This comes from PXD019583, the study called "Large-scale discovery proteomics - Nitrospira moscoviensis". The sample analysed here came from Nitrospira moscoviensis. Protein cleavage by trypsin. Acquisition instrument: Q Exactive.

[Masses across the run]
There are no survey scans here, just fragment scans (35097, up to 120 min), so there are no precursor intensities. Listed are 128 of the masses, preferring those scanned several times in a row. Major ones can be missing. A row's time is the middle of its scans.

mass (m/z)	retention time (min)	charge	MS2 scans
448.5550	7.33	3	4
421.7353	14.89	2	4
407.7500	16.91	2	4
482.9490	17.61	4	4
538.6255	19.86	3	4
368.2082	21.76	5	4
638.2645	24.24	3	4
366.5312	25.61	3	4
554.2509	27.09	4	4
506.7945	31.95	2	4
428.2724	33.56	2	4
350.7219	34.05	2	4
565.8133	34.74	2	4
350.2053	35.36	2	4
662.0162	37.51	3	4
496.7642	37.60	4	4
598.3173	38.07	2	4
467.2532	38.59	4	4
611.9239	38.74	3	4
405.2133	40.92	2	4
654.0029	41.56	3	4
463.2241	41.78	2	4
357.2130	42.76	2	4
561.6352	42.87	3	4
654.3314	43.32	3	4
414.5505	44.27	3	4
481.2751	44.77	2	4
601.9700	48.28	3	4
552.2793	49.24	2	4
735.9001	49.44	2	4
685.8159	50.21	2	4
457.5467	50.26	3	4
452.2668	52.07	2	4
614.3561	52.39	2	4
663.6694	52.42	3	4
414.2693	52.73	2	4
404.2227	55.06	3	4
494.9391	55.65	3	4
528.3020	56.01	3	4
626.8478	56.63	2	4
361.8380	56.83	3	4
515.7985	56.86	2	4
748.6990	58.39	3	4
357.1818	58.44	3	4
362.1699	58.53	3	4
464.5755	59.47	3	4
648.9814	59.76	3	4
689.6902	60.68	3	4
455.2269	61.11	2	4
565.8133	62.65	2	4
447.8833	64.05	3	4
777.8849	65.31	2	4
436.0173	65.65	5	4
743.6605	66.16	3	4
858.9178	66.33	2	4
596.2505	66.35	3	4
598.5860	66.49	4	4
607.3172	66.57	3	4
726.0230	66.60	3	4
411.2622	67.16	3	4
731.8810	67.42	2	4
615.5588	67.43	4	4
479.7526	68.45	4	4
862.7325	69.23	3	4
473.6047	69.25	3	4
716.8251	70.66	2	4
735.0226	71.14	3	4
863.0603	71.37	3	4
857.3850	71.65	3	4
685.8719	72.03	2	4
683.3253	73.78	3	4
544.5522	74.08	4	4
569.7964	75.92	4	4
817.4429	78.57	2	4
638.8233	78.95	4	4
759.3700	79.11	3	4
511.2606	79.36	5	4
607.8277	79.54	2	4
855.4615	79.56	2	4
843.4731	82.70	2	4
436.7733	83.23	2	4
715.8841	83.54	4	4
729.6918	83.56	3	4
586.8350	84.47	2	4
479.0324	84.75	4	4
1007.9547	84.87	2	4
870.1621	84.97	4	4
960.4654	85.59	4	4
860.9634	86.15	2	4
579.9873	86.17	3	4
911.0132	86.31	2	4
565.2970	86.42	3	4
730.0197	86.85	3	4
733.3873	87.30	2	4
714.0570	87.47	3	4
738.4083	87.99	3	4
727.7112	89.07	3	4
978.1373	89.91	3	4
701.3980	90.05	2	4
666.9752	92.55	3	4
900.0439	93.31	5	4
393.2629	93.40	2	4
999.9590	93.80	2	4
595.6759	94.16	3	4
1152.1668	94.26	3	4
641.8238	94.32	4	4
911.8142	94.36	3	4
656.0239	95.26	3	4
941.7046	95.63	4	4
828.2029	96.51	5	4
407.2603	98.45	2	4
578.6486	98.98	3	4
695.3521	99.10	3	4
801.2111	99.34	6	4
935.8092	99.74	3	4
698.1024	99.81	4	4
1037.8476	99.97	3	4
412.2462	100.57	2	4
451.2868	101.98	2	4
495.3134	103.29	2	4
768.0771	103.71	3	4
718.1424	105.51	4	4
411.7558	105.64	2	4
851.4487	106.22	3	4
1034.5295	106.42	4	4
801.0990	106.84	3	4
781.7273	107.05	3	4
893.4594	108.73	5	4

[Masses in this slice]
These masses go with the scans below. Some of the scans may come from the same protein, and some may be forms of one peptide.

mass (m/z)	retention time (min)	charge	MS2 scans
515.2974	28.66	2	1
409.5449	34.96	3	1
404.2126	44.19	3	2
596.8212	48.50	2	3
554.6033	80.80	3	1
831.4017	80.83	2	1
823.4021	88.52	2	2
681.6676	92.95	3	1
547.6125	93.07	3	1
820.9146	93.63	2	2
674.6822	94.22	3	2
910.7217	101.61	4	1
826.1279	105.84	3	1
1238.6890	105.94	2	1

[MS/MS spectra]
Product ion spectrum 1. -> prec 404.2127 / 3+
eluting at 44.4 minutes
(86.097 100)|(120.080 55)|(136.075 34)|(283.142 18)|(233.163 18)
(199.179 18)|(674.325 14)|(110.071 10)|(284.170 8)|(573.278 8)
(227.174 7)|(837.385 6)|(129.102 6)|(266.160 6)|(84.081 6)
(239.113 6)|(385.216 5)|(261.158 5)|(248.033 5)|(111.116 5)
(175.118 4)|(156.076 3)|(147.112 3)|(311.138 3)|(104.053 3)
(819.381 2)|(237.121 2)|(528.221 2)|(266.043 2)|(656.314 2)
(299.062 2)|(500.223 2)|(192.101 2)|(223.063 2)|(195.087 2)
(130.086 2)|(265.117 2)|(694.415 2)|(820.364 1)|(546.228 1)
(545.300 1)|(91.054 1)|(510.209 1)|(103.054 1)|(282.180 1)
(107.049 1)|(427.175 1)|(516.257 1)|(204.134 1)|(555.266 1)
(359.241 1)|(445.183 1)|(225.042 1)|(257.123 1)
Sequences that fit:
1. ILFYTGMTHK [0.99]
Peak labels: 147.112 is y1 | 284.170 is y2 | 385.216 is y3 | 516.257 is y4 | 573.278 is y5 | 674.325 is y6 | 837.385 is y7 | 227.174 is b2 | 129.102 is y1-18 | 130.086 is y1-17 | 266.160 is y2-18 | 555.266 is y5-18 | 656.314 is y6-18 | 819.381 is y7-18 | 820.364 is y7-17 | 199.179 is a2 | 233.163 is int(LF-28) | 237.121 is int(YT-28) | 239.113 is int(TH) | 261.158 is int(LF) | 265.117 is int(YT) | 283.142 is int(FY-28) | 311.138 is int(FY) | 427.175 is int(GMTH) | 84.081 is immonium K-17 | 86.097 is immonium L/I | 104.053 is immonium M | 110.071 is immonium H | 120.080 is immonium F | 136.075 is immonium Y

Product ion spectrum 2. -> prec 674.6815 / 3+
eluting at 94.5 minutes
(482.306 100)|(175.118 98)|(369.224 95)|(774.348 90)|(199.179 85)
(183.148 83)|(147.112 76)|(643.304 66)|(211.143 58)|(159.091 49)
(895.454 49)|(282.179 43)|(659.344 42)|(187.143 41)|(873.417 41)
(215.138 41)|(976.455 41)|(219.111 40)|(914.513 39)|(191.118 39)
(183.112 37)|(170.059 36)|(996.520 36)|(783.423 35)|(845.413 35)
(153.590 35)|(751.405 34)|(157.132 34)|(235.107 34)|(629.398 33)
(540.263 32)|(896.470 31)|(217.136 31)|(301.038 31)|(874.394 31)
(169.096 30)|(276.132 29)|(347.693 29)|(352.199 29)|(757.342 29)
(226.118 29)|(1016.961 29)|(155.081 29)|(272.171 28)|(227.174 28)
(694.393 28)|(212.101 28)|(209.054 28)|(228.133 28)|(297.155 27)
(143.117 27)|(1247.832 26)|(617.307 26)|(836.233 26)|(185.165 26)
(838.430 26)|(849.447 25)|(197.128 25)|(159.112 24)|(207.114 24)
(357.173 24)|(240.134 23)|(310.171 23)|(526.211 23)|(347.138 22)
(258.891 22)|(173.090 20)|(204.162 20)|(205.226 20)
Sequences that fit:
1. REEIDMVYAGDIAAAVGLK as its M+1 isotope [0.60]
2. anything else [0.40]
Peak labels: 147.112 is y1 | 159.112 is y3^2 | 629.398 is y7 | 914.513 is y10 | 643.304 is b5 | 774.348 is b6 | 873.417 is b7 | 845.413 is a7

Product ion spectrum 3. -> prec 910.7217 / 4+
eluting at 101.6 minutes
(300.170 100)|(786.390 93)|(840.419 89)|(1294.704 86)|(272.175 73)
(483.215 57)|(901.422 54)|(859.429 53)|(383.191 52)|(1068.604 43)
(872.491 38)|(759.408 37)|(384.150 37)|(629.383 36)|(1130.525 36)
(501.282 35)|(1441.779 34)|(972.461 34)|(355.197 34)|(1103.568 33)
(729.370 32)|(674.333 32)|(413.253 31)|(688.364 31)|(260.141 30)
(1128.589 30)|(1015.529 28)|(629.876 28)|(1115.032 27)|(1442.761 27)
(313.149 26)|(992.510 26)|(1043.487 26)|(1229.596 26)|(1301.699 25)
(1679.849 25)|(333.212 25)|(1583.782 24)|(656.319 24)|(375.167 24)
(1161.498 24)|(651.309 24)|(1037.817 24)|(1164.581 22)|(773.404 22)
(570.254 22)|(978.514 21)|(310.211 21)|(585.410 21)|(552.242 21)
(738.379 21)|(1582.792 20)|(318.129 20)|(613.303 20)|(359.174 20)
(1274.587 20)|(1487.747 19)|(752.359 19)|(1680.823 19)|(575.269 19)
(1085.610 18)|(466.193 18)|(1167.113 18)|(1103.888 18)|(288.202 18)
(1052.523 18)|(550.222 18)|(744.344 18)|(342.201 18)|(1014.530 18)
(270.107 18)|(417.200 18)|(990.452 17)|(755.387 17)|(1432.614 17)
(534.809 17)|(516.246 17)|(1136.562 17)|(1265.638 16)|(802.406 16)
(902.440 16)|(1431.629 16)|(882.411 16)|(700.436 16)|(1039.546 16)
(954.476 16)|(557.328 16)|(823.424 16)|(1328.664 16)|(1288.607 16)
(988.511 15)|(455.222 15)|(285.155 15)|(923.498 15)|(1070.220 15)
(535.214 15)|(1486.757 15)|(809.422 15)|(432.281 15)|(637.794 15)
Sequences that fit:
1. GATTGDTLADEKQPVLLEVMKFPEPVIAMAIEPK as its M+1 isotope [0.60]
2. GATTGDTLADEKQ(deam)PVLLEVMKFPEPVIAMAIEPK [0.25]
The extra dalton could be deamidation or an isotope peak.
Peak labels for the first candidate: 557.328 is y5 | 688.364 is y6 | 759.408 is y7 | 872.491 is y8 | 1068.604 is y10 | 534.809 is y10^2 | 1294.704 is y12 | 1441.779 is y13 | 1103.568 is y30^3 | 1288.607 is b13 | 355.197 is y3-18 | 313.149 is b4-18 | 1164.581 is b22-17^2

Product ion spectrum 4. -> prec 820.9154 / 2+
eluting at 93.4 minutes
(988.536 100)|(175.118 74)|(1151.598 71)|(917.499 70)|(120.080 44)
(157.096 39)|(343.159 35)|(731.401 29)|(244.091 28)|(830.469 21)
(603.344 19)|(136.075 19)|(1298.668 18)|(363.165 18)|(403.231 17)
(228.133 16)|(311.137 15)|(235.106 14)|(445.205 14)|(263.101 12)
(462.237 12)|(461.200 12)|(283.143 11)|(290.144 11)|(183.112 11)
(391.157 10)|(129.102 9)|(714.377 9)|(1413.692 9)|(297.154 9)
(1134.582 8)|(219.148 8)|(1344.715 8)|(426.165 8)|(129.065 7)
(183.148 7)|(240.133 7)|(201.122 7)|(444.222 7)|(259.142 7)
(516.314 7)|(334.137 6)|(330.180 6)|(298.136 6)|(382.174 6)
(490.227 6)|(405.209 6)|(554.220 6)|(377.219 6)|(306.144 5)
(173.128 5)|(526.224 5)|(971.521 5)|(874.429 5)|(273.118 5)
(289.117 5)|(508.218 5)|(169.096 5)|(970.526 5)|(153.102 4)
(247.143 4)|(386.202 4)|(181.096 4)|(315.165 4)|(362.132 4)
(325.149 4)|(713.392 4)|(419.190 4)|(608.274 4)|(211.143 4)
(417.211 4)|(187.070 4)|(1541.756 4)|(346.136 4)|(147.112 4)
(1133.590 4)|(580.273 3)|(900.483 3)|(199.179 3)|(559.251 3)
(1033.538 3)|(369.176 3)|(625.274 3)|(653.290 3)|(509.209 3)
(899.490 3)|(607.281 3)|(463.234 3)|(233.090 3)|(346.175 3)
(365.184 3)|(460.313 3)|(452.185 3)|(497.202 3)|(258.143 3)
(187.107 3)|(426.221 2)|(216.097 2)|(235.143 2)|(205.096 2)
Sequences that fit:
1. VGADFYASVQSIIDR [0.99]
Peak labels: 175.118 is y1 | 290.144 is y2 | 403.231 is y3 | 516.314 is y4 | 603.344 is y5 | 731.401 is y6 | 830.469 is y7 | 917.499 is y8 | 988.536 is y9 | 1151.598 is y10 | 1298.668 is y11 | 1413.692 is y12 | 1541.756 is y14 | 157.096 is b2 | 228.133 is b3 | 343.159 is b4 | 490.227 is b5 | 653.290 is b6 | 273.118 is y2-17 | 386.202 is y3-17 | 713.392 is y6-18 | 714.377 is y6-17 | 899.490 is y8-18 | 970.526 is y9-18 | 1133.590 is y10-18 | 1134.582 is y10-17 | 325.149 is b4-18 | 129.102 is a2 | 315.165 is a4 | 129.065 is int(GA) | 169.096 is int(SV-18) | 187.070 is int(AD) | 187.107 is int(SV) | 216.097 is int(QS) | 235.106 is int(YA) | 244.091 is int(GAD) | 263.101 is int(DF) | 283.143 is int(FY-28) | 311.137 is int(FY) | 334.137 is int(ADF) | 382.174 is int(FYA) | 391.157 is int(GADF) | 426.165 is int(DFY) | 497.202 is int(ADFY) | 120.080 is immonium F | 136.075 is immonium Y
Looks chimeric with: VTGFVGGGAQPM(ox)PLTSEEVESLLK/3 at m/z 821.42, with 147.112 is y1 | 201.122 is b2 | 258.143 is b3 | 405.209 is b4 | 460.313 is y4 | 1033.538 is y9 | 1344.715 is y12

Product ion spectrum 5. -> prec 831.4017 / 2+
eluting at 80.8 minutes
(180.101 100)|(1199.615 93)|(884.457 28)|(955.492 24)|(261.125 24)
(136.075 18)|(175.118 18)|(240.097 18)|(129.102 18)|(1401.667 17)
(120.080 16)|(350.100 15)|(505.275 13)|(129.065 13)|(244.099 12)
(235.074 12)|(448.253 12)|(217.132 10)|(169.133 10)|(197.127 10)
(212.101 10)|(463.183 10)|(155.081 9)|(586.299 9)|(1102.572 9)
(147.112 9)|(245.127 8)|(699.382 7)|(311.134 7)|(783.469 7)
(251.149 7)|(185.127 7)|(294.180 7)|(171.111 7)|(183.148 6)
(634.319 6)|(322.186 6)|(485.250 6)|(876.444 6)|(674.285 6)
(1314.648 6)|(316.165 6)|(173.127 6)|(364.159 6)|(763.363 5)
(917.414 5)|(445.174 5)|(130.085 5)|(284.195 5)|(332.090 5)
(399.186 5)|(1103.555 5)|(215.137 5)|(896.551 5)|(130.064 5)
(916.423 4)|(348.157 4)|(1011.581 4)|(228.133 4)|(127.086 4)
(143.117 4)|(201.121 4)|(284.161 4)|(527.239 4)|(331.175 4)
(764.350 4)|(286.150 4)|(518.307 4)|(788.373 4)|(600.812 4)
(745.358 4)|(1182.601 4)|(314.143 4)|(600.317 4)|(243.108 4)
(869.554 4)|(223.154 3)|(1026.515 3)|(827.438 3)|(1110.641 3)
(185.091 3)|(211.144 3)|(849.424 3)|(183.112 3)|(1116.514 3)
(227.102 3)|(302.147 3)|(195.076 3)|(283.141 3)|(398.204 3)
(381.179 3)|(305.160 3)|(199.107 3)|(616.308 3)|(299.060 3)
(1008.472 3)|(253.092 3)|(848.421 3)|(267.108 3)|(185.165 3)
Sequences that fit:
1. IM(ox)SDPFAGQLTYFR [0.99]
Peak labels: 175.118 is y1 | 322.186 is y2 | 485.250 is y3 | 586.299 is y4 | 699.382 is y5 | 827.438 is y6 | 884.457 is y7 | 955.492 is y8 | 1102.572 is y9 | 1199.615 is y10 | 600.317 is y10^2 | 1314.648 is y11 | 1401.667 is y12 | 261.125 is b2 | 348.157 is b3 | 463.183 is b4 | 305.160 is y2-17 | 1182.601 is y10-17 | 197.127 is b2-64 | 284.161 is b3-64 | 399.186 is b4-64 | 445.174 is b4-18 | 316.165 is int(PFA) | 332.090 is int(M(ox)SD-18) | 350.100 is int(M(ox)SD) | 120.080 is immonium F | 136.075 is immonium Y

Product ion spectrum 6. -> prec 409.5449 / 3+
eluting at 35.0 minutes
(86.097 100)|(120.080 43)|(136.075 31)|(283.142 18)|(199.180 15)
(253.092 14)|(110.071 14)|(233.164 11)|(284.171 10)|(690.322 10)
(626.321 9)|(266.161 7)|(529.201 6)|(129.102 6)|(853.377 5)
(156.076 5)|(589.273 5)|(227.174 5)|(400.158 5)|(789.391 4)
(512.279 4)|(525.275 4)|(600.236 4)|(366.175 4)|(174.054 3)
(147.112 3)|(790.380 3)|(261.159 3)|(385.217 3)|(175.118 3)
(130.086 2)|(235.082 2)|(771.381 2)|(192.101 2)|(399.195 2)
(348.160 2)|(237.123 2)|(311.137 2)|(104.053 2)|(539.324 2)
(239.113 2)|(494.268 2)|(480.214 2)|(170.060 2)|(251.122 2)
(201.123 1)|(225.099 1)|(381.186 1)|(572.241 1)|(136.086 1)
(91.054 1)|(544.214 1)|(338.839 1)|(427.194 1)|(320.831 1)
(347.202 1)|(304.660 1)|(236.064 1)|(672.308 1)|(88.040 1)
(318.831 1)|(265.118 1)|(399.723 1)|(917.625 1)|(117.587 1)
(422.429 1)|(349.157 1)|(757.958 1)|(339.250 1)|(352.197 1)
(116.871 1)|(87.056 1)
Relative to scan 1, the neutral mass is about 16.00 Da heavier. Shared peaks include that scan's b2, y1, y2 and y3. Shifted by that mass: that scan's y5 to 589.273, y6 to 690.322, y7 to 853.377.
Sequences that fit:
1. ILFYTGM(ox)THK [0.99]
Peak labels: 147.112 is y1 | 284.171 is y2 | 385.217 is y3 | 589.273 is y5 | 690.322 is y6 | 853.377 is y7 | 427.194 is y7^2 | 227.174 is b2 | 129.102 is y1-18 | 130.086 is y1-17 | 266.161 is y2-18 | 525.275 is y5-64 | 572.241 is y5-17 | 626.321 is y6-64 | 672.308 is y6-18 | 199.180 is a2 | 233.164 is int(LF-28) | 237.123 is int(YT-28) | 239.113 is int(TH) | 261.159 is int(LF) | 265.118 is int(YT) | 283.142 is int(FY-28) | 311.137 is int(FY) | 86.097 is immonium L/I | 104.053 is immonium M | 110.071 is immonium H | 120.080 is immonium F | 136.075 is immonium Y

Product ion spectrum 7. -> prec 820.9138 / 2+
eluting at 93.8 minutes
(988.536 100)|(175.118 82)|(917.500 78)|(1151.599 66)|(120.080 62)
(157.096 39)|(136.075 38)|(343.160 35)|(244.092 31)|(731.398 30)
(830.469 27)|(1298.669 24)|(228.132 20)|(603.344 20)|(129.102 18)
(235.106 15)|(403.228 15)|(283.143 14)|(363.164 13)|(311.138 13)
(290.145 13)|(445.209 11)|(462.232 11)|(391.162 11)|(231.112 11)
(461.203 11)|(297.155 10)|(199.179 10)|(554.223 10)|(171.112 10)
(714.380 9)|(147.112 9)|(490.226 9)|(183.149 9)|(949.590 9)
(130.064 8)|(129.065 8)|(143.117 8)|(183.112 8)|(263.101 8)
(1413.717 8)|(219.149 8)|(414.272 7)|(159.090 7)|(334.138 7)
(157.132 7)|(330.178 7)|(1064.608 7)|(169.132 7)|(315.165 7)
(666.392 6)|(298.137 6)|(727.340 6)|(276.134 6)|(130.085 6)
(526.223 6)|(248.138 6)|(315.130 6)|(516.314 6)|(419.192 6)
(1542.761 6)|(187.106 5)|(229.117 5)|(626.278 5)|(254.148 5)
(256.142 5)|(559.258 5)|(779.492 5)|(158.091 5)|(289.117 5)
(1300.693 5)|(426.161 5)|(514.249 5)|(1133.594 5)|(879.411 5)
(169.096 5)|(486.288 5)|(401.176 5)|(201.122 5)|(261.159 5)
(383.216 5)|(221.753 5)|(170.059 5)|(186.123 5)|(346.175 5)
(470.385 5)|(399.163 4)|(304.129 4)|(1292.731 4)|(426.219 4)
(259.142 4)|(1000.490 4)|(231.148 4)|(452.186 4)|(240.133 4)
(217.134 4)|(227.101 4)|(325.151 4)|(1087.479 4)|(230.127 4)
The same precursor as scan 4 and at about the same time. Shared peaks include that scan's y4, y5, y6, y7, y8, y9, y10 and y11.
Sequences that fit:
1. VGADFYASVQSIIDR [0.99]
Peak labels: 175.118 is y1 | 290.145 is y2 | 403.228 is y3 | 516.314 is y4 | 603.344 is y5 | 731.398 is y6 | 830.469 is y7 | 917.500 is y8 | 988.536 is y9 | 1151.599 is y10 | 1298.669 is y11 | 157.096 is b2 | 228.132 is b3 | 343.160 is b4 | 490.226 is b5 | 158.091 is y1-17 | 714.380 is y6-17 | 1133.594 is y10-18 | 325.151 is b4-18 | 129.102 is a2 | 315.165 is a4 | 462.232 is a5 | 129.065 is int(GA) | 169.096 is int(SV-18) | 183.112 is int(SI-18) | 187.106 is int(SV) | 201.122 is int(SI) | 229.117 is int(ID) | 235.106 is int(YA) | 244.092 is int(GAD) | 263.101 is int(DF) | 283.143 is int(FY-28) | 311.138 is int(FY) | 334.138 is int(ADF) | 391.162 is int(GADF) | 426.161 is int(DFY) | 120.080 is immonium F | 136.075 is immonium Y

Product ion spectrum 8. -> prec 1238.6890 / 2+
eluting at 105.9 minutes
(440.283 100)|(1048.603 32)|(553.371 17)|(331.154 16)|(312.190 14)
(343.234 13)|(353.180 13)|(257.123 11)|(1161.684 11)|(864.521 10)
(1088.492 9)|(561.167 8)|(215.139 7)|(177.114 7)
Sequences that fit:
1. GVQQLLDAVVEYLPSPVDIPPVK [0.90]
Peak labels: 343.234 is y3 | 440.283 is y4 | 553.371 is y5 | 864.521 is y8 | 1048.603 is y10 | 1161.684 is y11 | 257.123 is int(QQ)

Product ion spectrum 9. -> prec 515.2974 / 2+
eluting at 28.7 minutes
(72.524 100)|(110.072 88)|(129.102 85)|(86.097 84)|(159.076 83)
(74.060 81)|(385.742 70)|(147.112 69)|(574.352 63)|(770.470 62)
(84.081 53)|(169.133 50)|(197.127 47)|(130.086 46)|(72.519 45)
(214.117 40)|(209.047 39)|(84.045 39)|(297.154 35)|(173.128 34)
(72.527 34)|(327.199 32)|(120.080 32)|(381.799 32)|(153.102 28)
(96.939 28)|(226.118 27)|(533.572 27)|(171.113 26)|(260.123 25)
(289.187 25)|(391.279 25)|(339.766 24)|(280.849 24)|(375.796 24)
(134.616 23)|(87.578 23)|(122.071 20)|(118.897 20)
Sequences that fit:
1. TGTPVLNVTK [0.90]
Peak labels: 147.112 is y1 | 574.352 is y5 | 770.470 is y7 | 385.742 is y7^2 | 159.076 is b2 | 260.123 is b3 | 129.102 is y1-18 | 130.086 is y1-17 | 74.060 is a1 | 327.199 is int(VLN) | 84.081 is immonium K-17 | 86.097 is immonium L/I

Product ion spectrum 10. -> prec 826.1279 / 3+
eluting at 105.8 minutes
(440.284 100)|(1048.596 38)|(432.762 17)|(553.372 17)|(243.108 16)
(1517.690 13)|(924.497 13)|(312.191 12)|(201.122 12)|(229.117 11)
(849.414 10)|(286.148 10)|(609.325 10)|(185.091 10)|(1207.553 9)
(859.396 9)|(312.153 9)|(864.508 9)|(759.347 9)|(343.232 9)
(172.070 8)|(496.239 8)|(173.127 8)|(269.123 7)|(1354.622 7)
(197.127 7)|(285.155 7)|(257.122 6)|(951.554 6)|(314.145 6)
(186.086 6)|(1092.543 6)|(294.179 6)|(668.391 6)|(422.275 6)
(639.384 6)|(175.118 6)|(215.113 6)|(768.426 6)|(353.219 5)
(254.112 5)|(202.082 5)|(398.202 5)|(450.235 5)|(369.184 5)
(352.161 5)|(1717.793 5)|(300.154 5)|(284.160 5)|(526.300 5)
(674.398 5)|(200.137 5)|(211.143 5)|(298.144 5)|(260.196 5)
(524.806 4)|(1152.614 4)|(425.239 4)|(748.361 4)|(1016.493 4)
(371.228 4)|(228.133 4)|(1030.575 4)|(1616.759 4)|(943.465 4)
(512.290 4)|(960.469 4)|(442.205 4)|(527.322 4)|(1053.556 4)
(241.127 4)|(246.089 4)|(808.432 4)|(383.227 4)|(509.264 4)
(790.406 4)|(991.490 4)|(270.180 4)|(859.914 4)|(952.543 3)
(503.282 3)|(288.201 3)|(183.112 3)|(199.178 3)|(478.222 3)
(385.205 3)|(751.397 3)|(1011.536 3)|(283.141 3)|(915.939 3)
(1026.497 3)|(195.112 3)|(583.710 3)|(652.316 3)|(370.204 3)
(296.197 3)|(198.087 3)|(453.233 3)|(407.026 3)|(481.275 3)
The same neutral mass as scan 8, at another charge and at about the same time. Recurring here: that scan's y3, y4, y5, y8 and y10.
Sequences that fit:
1. GVQQLLDAVVEYLPSPVDIPPVK [0.99]
Peak labels: 343.232 is y3 | 440.284 is y4 | 553.372 is y5 | 668.391 is y6 | 864.508 is y8 | 432.762 is y8^2 | 951.554 is y9 | 1048.596 is y10 | 524.806 is y10^2 | 285.155 is b3 | 526.300 is b5 | 639.384 is b6 | 924.497 is b9 | 1152.614 is b11 | 422.275 is y4-18 | 1030.575 is y10-18 | 768.426 is y14-17^2 | 509.264 is b5-17 | 808.432 is b8-17 | 270.180 is int(AVV) | 284.160 is int(SPV) | 294.179 is int(PPV) | 300.154 is int(LDA) | 312.153 is int(PVD) | 370.204 is int(QQL) | 385.205 is int(DAVV) | 425.239 is int(PVDI) | 496.239 is int(PSPVD) | 609.325 is int(PSPVDI)
Looks chimeric with: AGGGAMNSLTVYFDDKTNMDQLK/3 at m/z 826.05, with 186.086 is b3 | 243.108 is b4 | 260.196 is y2 | 314.145 is b5 | 503.282 is y4 | 748.361 is y6 | 759.347 is b9 | 849.414 is y7 | 1207.553 is y10 | 1354.622 is y11 | 1517.690 is y12 | 1616.759 is y13 | 1717.793 is y14

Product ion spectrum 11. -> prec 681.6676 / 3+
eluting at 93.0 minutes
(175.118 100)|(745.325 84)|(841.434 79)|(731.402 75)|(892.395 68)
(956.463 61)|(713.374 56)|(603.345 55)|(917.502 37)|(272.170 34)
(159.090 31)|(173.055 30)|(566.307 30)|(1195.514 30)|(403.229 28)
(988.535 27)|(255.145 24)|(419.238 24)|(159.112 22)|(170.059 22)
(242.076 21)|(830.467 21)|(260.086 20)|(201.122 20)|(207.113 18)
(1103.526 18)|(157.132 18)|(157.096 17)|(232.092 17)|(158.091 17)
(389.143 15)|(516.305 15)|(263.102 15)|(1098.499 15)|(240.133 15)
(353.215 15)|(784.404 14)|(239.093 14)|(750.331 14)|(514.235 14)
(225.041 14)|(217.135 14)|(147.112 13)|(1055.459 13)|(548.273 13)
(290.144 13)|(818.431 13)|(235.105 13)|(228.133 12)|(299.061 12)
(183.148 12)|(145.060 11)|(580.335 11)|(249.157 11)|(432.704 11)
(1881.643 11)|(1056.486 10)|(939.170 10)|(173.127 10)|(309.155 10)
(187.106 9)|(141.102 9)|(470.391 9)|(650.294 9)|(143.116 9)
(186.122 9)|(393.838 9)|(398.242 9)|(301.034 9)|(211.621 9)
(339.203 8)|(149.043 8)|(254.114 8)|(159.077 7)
Relative to scan 4, this peptide measures about 402.16 Da heavier. Shared peaks include scan 4's y2, y3, y4, y5, y6, y7, y8 and y9. Shifted by that mass: scan 4's b4 to 745.325 (b7 here), b5 to 892.395 (b8 here), b6 to 1055.459 (b9 here).
Sequences that fit:
1. MDRVGADFYASVQSIIDR [0.99]
Peak labels: 175.118 is y1 | 290.144 is y2 | 403.229 is y3 | 516.305 is y4 | 603.345 is y5 | 731.402 is y6 | 830.467 is y7 | 917.502 is y8 | 988.535 is y9 | 745.325 is b7 | 892.395 is b8 | 1055.459 is b9 | 158.091 is y1-17 | 1195.514 is b11-18 | 157.096 is int(VG) | 159.077 is int(AS) | 159.112 is int(SV-28) | 173.127 is int(SI-28) | 187.106 is int(SV) | 201.122 is int(SI) | 207.113 is int(YA-28) | 228.133 is int(VQ) | 235.105 is int(YA) | 263.102 is int(DF)

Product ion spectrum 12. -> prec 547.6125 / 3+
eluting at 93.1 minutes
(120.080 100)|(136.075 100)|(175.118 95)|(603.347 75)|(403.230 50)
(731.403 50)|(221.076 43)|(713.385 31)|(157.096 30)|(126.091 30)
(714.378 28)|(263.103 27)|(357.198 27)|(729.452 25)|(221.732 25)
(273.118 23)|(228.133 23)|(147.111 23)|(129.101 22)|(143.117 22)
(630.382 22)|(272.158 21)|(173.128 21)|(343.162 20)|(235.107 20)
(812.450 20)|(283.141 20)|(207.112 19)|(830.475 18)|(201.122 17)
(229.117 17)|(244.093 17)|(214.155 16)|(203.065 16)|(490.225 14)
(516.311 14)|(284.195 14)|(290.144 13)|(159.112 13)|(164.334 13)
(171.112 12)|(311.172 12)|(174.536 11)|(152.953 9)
The same neutral mass as scan 4, in a different charge state and at about the same time. The peaks in common include scan 4's b5, y1, y2, y3, y4, y5, y6 and y7.
Sequences that fit:
1. VGADFYASVQSIIDR [0.99]
Peak labels: 175.118 is y1 | 290.144 is y2 | 403.230 is y3 | 516.311 is y4 | 603.347 is y5 | 731.403 is y6 | 830.475 is y7 | 157.096 is b2 | 228.133 is b3 | 343.162 is b4 | 490.225 is b5 | 273.118 is y2-17 | 713.385 is y6-18 | 714.378 is y6-17 | 357.198 is y6-18^2 | 812.450 is y7-18 | 129.101 is a2 | 173.128 is int(SI-28) | 201.122 is int(SI) | 207.112 is int(YA-28) | 229.117 is int(ID) | 235.107 is int(YA) | 244.093 is int(GAD) | 263.103 is int(DF) | 120.080 is immonium F | 136.075 is immonium Y

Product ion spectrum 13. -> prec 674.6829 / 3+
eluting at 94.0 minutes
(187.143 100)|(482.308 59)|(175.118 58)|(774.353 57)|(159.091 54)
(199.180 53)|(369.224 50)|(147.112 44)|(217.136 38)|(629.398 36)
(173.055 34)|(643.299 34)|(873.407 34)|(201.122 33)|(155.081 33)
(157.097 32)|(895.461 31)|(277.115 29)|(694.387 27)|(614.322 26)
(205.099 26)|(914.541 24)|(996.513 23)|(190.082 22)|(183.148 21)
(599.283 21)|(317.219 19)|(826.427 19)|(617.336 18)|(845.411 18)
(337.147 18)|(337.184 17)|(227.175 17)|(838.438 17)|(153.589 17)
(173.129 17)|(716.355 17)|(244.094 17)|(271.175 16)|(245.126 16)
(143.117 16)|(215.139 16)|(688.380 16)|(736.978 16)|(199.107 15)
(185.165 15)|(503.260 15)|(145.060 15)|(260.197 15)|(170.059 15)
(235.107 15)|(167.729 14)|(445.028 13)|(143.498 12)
Sequences that fit:
1. REEIDMVYAGDIAAAVGLK as its M+1 isotope [0.90]
Peak labels: 147.112 is y1 | 260.197 is y2 | 317.219 is y3 | 629.398 is y7 | 914.541 is y10 | 643.299 is b5 | 774.353 is b6 | 873.407 is b7 | 271.175 is y6-17^2

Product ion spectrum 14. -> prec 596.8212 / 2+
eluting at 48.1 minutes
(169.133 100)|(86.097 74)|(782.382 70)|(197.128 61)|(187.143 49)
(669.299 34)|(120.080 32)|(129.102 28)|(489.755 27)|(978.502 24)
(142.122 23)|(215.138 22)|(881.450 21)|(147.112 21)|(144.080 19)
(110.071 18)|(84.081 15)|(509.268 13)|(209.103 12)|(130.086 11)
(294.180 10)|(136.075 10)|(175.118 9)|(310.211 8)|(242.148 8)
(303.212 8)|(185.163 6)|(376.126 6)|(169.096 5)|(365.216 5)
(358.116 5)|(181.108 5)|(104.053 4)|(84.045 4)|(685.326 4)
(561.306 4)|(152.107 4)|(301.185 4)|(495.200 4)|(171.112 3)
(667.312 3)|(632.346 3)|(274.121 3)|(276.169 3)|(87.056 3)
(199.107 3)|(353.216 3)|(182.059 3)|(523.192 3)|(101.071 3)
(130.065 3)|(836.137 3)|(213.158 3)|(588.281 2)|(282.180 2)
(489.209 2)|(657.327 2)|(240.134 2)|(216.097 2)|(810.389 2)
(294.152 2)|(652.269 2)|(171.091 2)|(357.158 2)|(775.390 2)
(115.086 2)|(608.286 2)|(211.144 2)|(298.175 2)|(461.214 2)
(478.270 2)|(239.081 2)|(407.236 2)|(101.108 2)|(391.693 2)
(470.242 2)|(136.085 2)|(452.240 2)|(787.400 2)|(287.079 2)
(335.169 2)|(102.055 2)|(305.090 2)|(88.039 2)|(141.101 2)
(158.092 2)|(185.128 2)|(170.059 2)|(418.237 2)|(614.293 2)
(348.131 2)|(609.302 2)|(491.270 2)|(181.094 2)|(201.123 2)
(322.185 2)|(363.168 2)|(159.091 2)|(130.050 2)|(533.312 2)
Sequences that fit:
1. ITPVIC(cam)GSAFK [0.99]
Peak labels: 147.112 is y1 | 294.180 is y2 | 365.216 is y3 | 509.268 is y5 | 669.299 is y6 | 782.382 is y7 | 391.693 is y7^2 | 881.450 is y8 | 978.502 is y9 | 489.755 is y9^2 | 215.138 is b2 | 129.102 is y1-18 | 130.086 is y1-17 | 276.169 is y2-18 | 652.269 is y6-17 | 197.128 is b2-18 | 187.143 is a2 | 171.112 is int(TP-28) | 185.163 is int(VI-28) | 199.107 is int(TP) | 213.158 is int(VI) | 216.097 is int(GSA) | 274.121 is int(IC(cam)) | 287.079 is int(C(cam)GS-18) | 298.175 is int(TPV) | 305.090 is int(C(cam)GS) | 310.211 is int(PVI) | 376.126 is int(C(cam)GSA) | 470.242 is int(PVIC(cam)) | 614.293 is int(PVIC(cam)GS) | 84.081 is immonium K-17 | 86.097 is immonium L/I | 101.108 is immonium K | 120.080 is immonium F

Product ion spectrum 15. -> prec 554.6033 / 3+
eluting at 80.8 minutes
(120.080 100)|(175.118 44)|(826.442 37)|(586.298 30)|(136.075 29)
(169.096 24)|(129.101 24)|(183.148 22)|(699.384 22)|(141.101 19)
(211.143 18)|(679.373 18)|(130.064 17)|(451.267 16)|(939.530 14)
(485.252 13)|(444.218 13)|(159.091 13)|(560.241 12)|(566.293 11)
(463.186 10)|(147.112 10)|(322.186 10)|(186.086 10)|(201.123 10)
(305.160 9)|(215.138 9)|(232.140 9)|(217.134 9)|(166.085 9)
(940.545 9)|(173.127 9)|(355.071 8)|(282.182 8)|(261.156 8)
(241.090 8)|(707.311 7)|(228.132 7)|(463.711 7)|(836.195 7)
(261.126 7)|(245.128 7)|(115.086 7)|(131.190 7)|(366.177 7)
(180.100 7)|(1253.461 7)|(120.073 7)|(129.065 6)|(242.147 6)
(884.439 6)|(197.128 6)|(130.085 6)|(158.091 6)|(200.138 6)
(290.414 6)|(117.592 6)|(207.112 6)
The same neutral mass as scan 5, in a different charge state and at about the same time. Shared peaks include scan 5's b2, b4, y1, y2, y3, y4 and y5.
Sequences that fit:
1. IM(ox)SDPFAGQLTYFR [0.99]
Peak labels: 175.118 is y1 | 322.186 is y2 | 485.252 is y3 | 586.298 is y4 | 699.384 is y5 | 261.126 is b2 | 463.186 is b4 | 560.241 is b5 | 707.311 is b6 | 158.091 is y1-17 | 305.160 is y2-17 | 197.128 is b2-64 | 120.080 is immonium F | 136.075 is immonium Y
Looks chimeric with: APLFLDLYR/2 at m/z 554.31, with 169.096 is b2 | 282.182 is b3 | 451.267 is y3 | 566.293 is y4 | 826.442 is y6 | 939.530 is y7

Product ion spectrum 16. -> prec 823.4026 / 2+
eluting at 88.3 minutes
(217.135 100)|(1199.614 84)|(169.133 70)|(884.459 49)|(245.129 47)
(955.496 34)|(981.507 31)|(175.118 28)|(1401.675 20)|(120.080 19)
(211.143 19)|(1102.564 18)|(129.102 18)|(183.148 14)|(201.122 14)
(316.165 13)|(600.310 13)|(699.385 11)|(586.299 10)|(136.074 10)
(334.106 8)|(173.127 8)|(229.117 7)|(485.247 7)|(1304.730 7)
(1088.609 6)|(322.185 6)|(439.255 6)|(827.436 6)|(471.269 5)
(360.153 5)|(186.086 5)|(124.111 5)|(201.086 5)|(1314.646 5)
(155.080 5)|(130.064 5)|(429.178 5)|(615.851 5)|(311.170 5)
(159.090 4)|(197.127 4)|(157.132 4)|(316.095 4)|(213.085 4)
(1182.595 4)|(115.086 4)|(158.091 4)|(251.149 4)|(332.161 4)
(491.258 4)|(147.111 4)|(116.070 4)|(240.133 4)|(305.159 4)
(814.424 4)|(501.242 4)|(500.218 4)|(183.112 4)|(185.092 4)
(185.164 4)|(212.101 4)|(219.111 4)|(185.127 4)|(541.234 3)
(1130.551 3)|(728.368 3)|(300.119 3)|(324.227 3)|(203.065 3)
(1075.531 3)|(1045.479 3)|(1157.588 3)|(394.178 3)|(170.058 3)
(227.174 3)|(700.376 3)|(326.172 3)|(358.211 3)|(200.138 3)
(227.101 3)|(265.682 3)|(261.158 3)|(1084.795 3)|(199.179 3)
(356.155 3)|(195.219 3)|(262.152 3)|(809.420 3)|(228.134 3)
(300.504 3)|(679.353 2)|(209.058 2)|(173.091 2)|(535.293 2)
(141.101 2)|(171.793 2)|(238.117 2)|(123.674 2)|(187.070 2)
Relative to scan 15, the neutral mass is about 16.00 Da lighter. Recurring here: that scan's y1, y2, y3, y4 and y5. Moved by the same mass: that scan's b2 to 245.129.
Sequences that fit:
1. IMSDPFAGQLTYFR [0.99]
Peak labels: 175.118 is y1 | 322.185 is y2 | 485.247 is y3 | 586.299 is y4 | 699.385 is y5 | 827.436 is y6 | 884.459 is y7 | 955.496 is y8 | 1102.564 is y9 | 1199.614 is y10 | 600.310 is y10^2 | 1314.646 is y11 | 1401.675 is y12 | 245.129 is b2 | 332.161 is b3 | 158.091 is y1-17 | 305.159 is y2-17 | 809.420 is y6-18 | 1182.595 is y10-17 | 429.178 is b4-18 | 217.135 is a2 | 185.092 is int(DP-28) | 186.086 is int(GQ) | 203.065 is int(SD) | 213.085 is int(DP) | 219.111 is int(FA) | 300.119 is int(SDP) | 316.095 is int(MSD-18) | 316.165 is int(PFA) | 334.106 is int(MSD) | 360.153 is int(DPF) | 501.242 is int(PFAGQ) | 120.080 is immonium F | 136.074 is immonium Y

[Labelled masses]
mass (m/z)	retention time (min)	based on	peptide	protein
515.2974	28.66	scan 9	TGTPVLNVTK	fusA
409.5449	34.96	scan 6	ILFYTGM(ox)THK	fusA
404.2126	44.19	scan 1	ILFYTGMTHK	fusA
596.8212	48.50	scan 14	ITPVIC(cam)GSAFK	fusA
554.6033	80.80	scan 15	IM(ox)SDPFAGQLTYFR	fusA
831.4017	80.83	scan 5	IM(ox)SDPFAGQLTYFR	fusA
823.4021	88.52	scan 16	IMSDPFAGQLTYFR	fusA
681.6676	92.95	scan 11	MDRVGADFYASVQSIIDR	fusA
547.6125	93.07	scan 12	VGADFYASVQSIIDR	fusA
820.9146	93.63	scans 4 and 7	VGADFYASVQSIIDR	fusA
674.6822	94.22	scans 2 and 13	REEIDMVYAGDIAAAVGLK as its M+1 isotope	fusA
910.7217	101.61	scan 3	GATTGDTLADEKQPVLLEVMKFPEPVIAMAIEPK as its M+1 isotope (uncertain)	fusA
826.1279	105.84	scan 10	GVQQLLDAVVEYLPSPVDIPPVK	fusA
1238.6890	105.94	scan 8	GVQQLLDAVVEYLPSPVDIPPVK	fusA

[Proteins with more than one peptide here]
- Scans 1, 3, 4, 5, 6, 7, 8, 9, 10, 11, 12, 13, 14, 15 and 16: 9 peptides of Elongation factor G (fusA, A0A0K2G9I2). These scans cover residues 30-39, 137-154, 254-264, 267-289, 316-329, 337-346 and 363-415 of its 693 residues. Scan 2 may belong here too.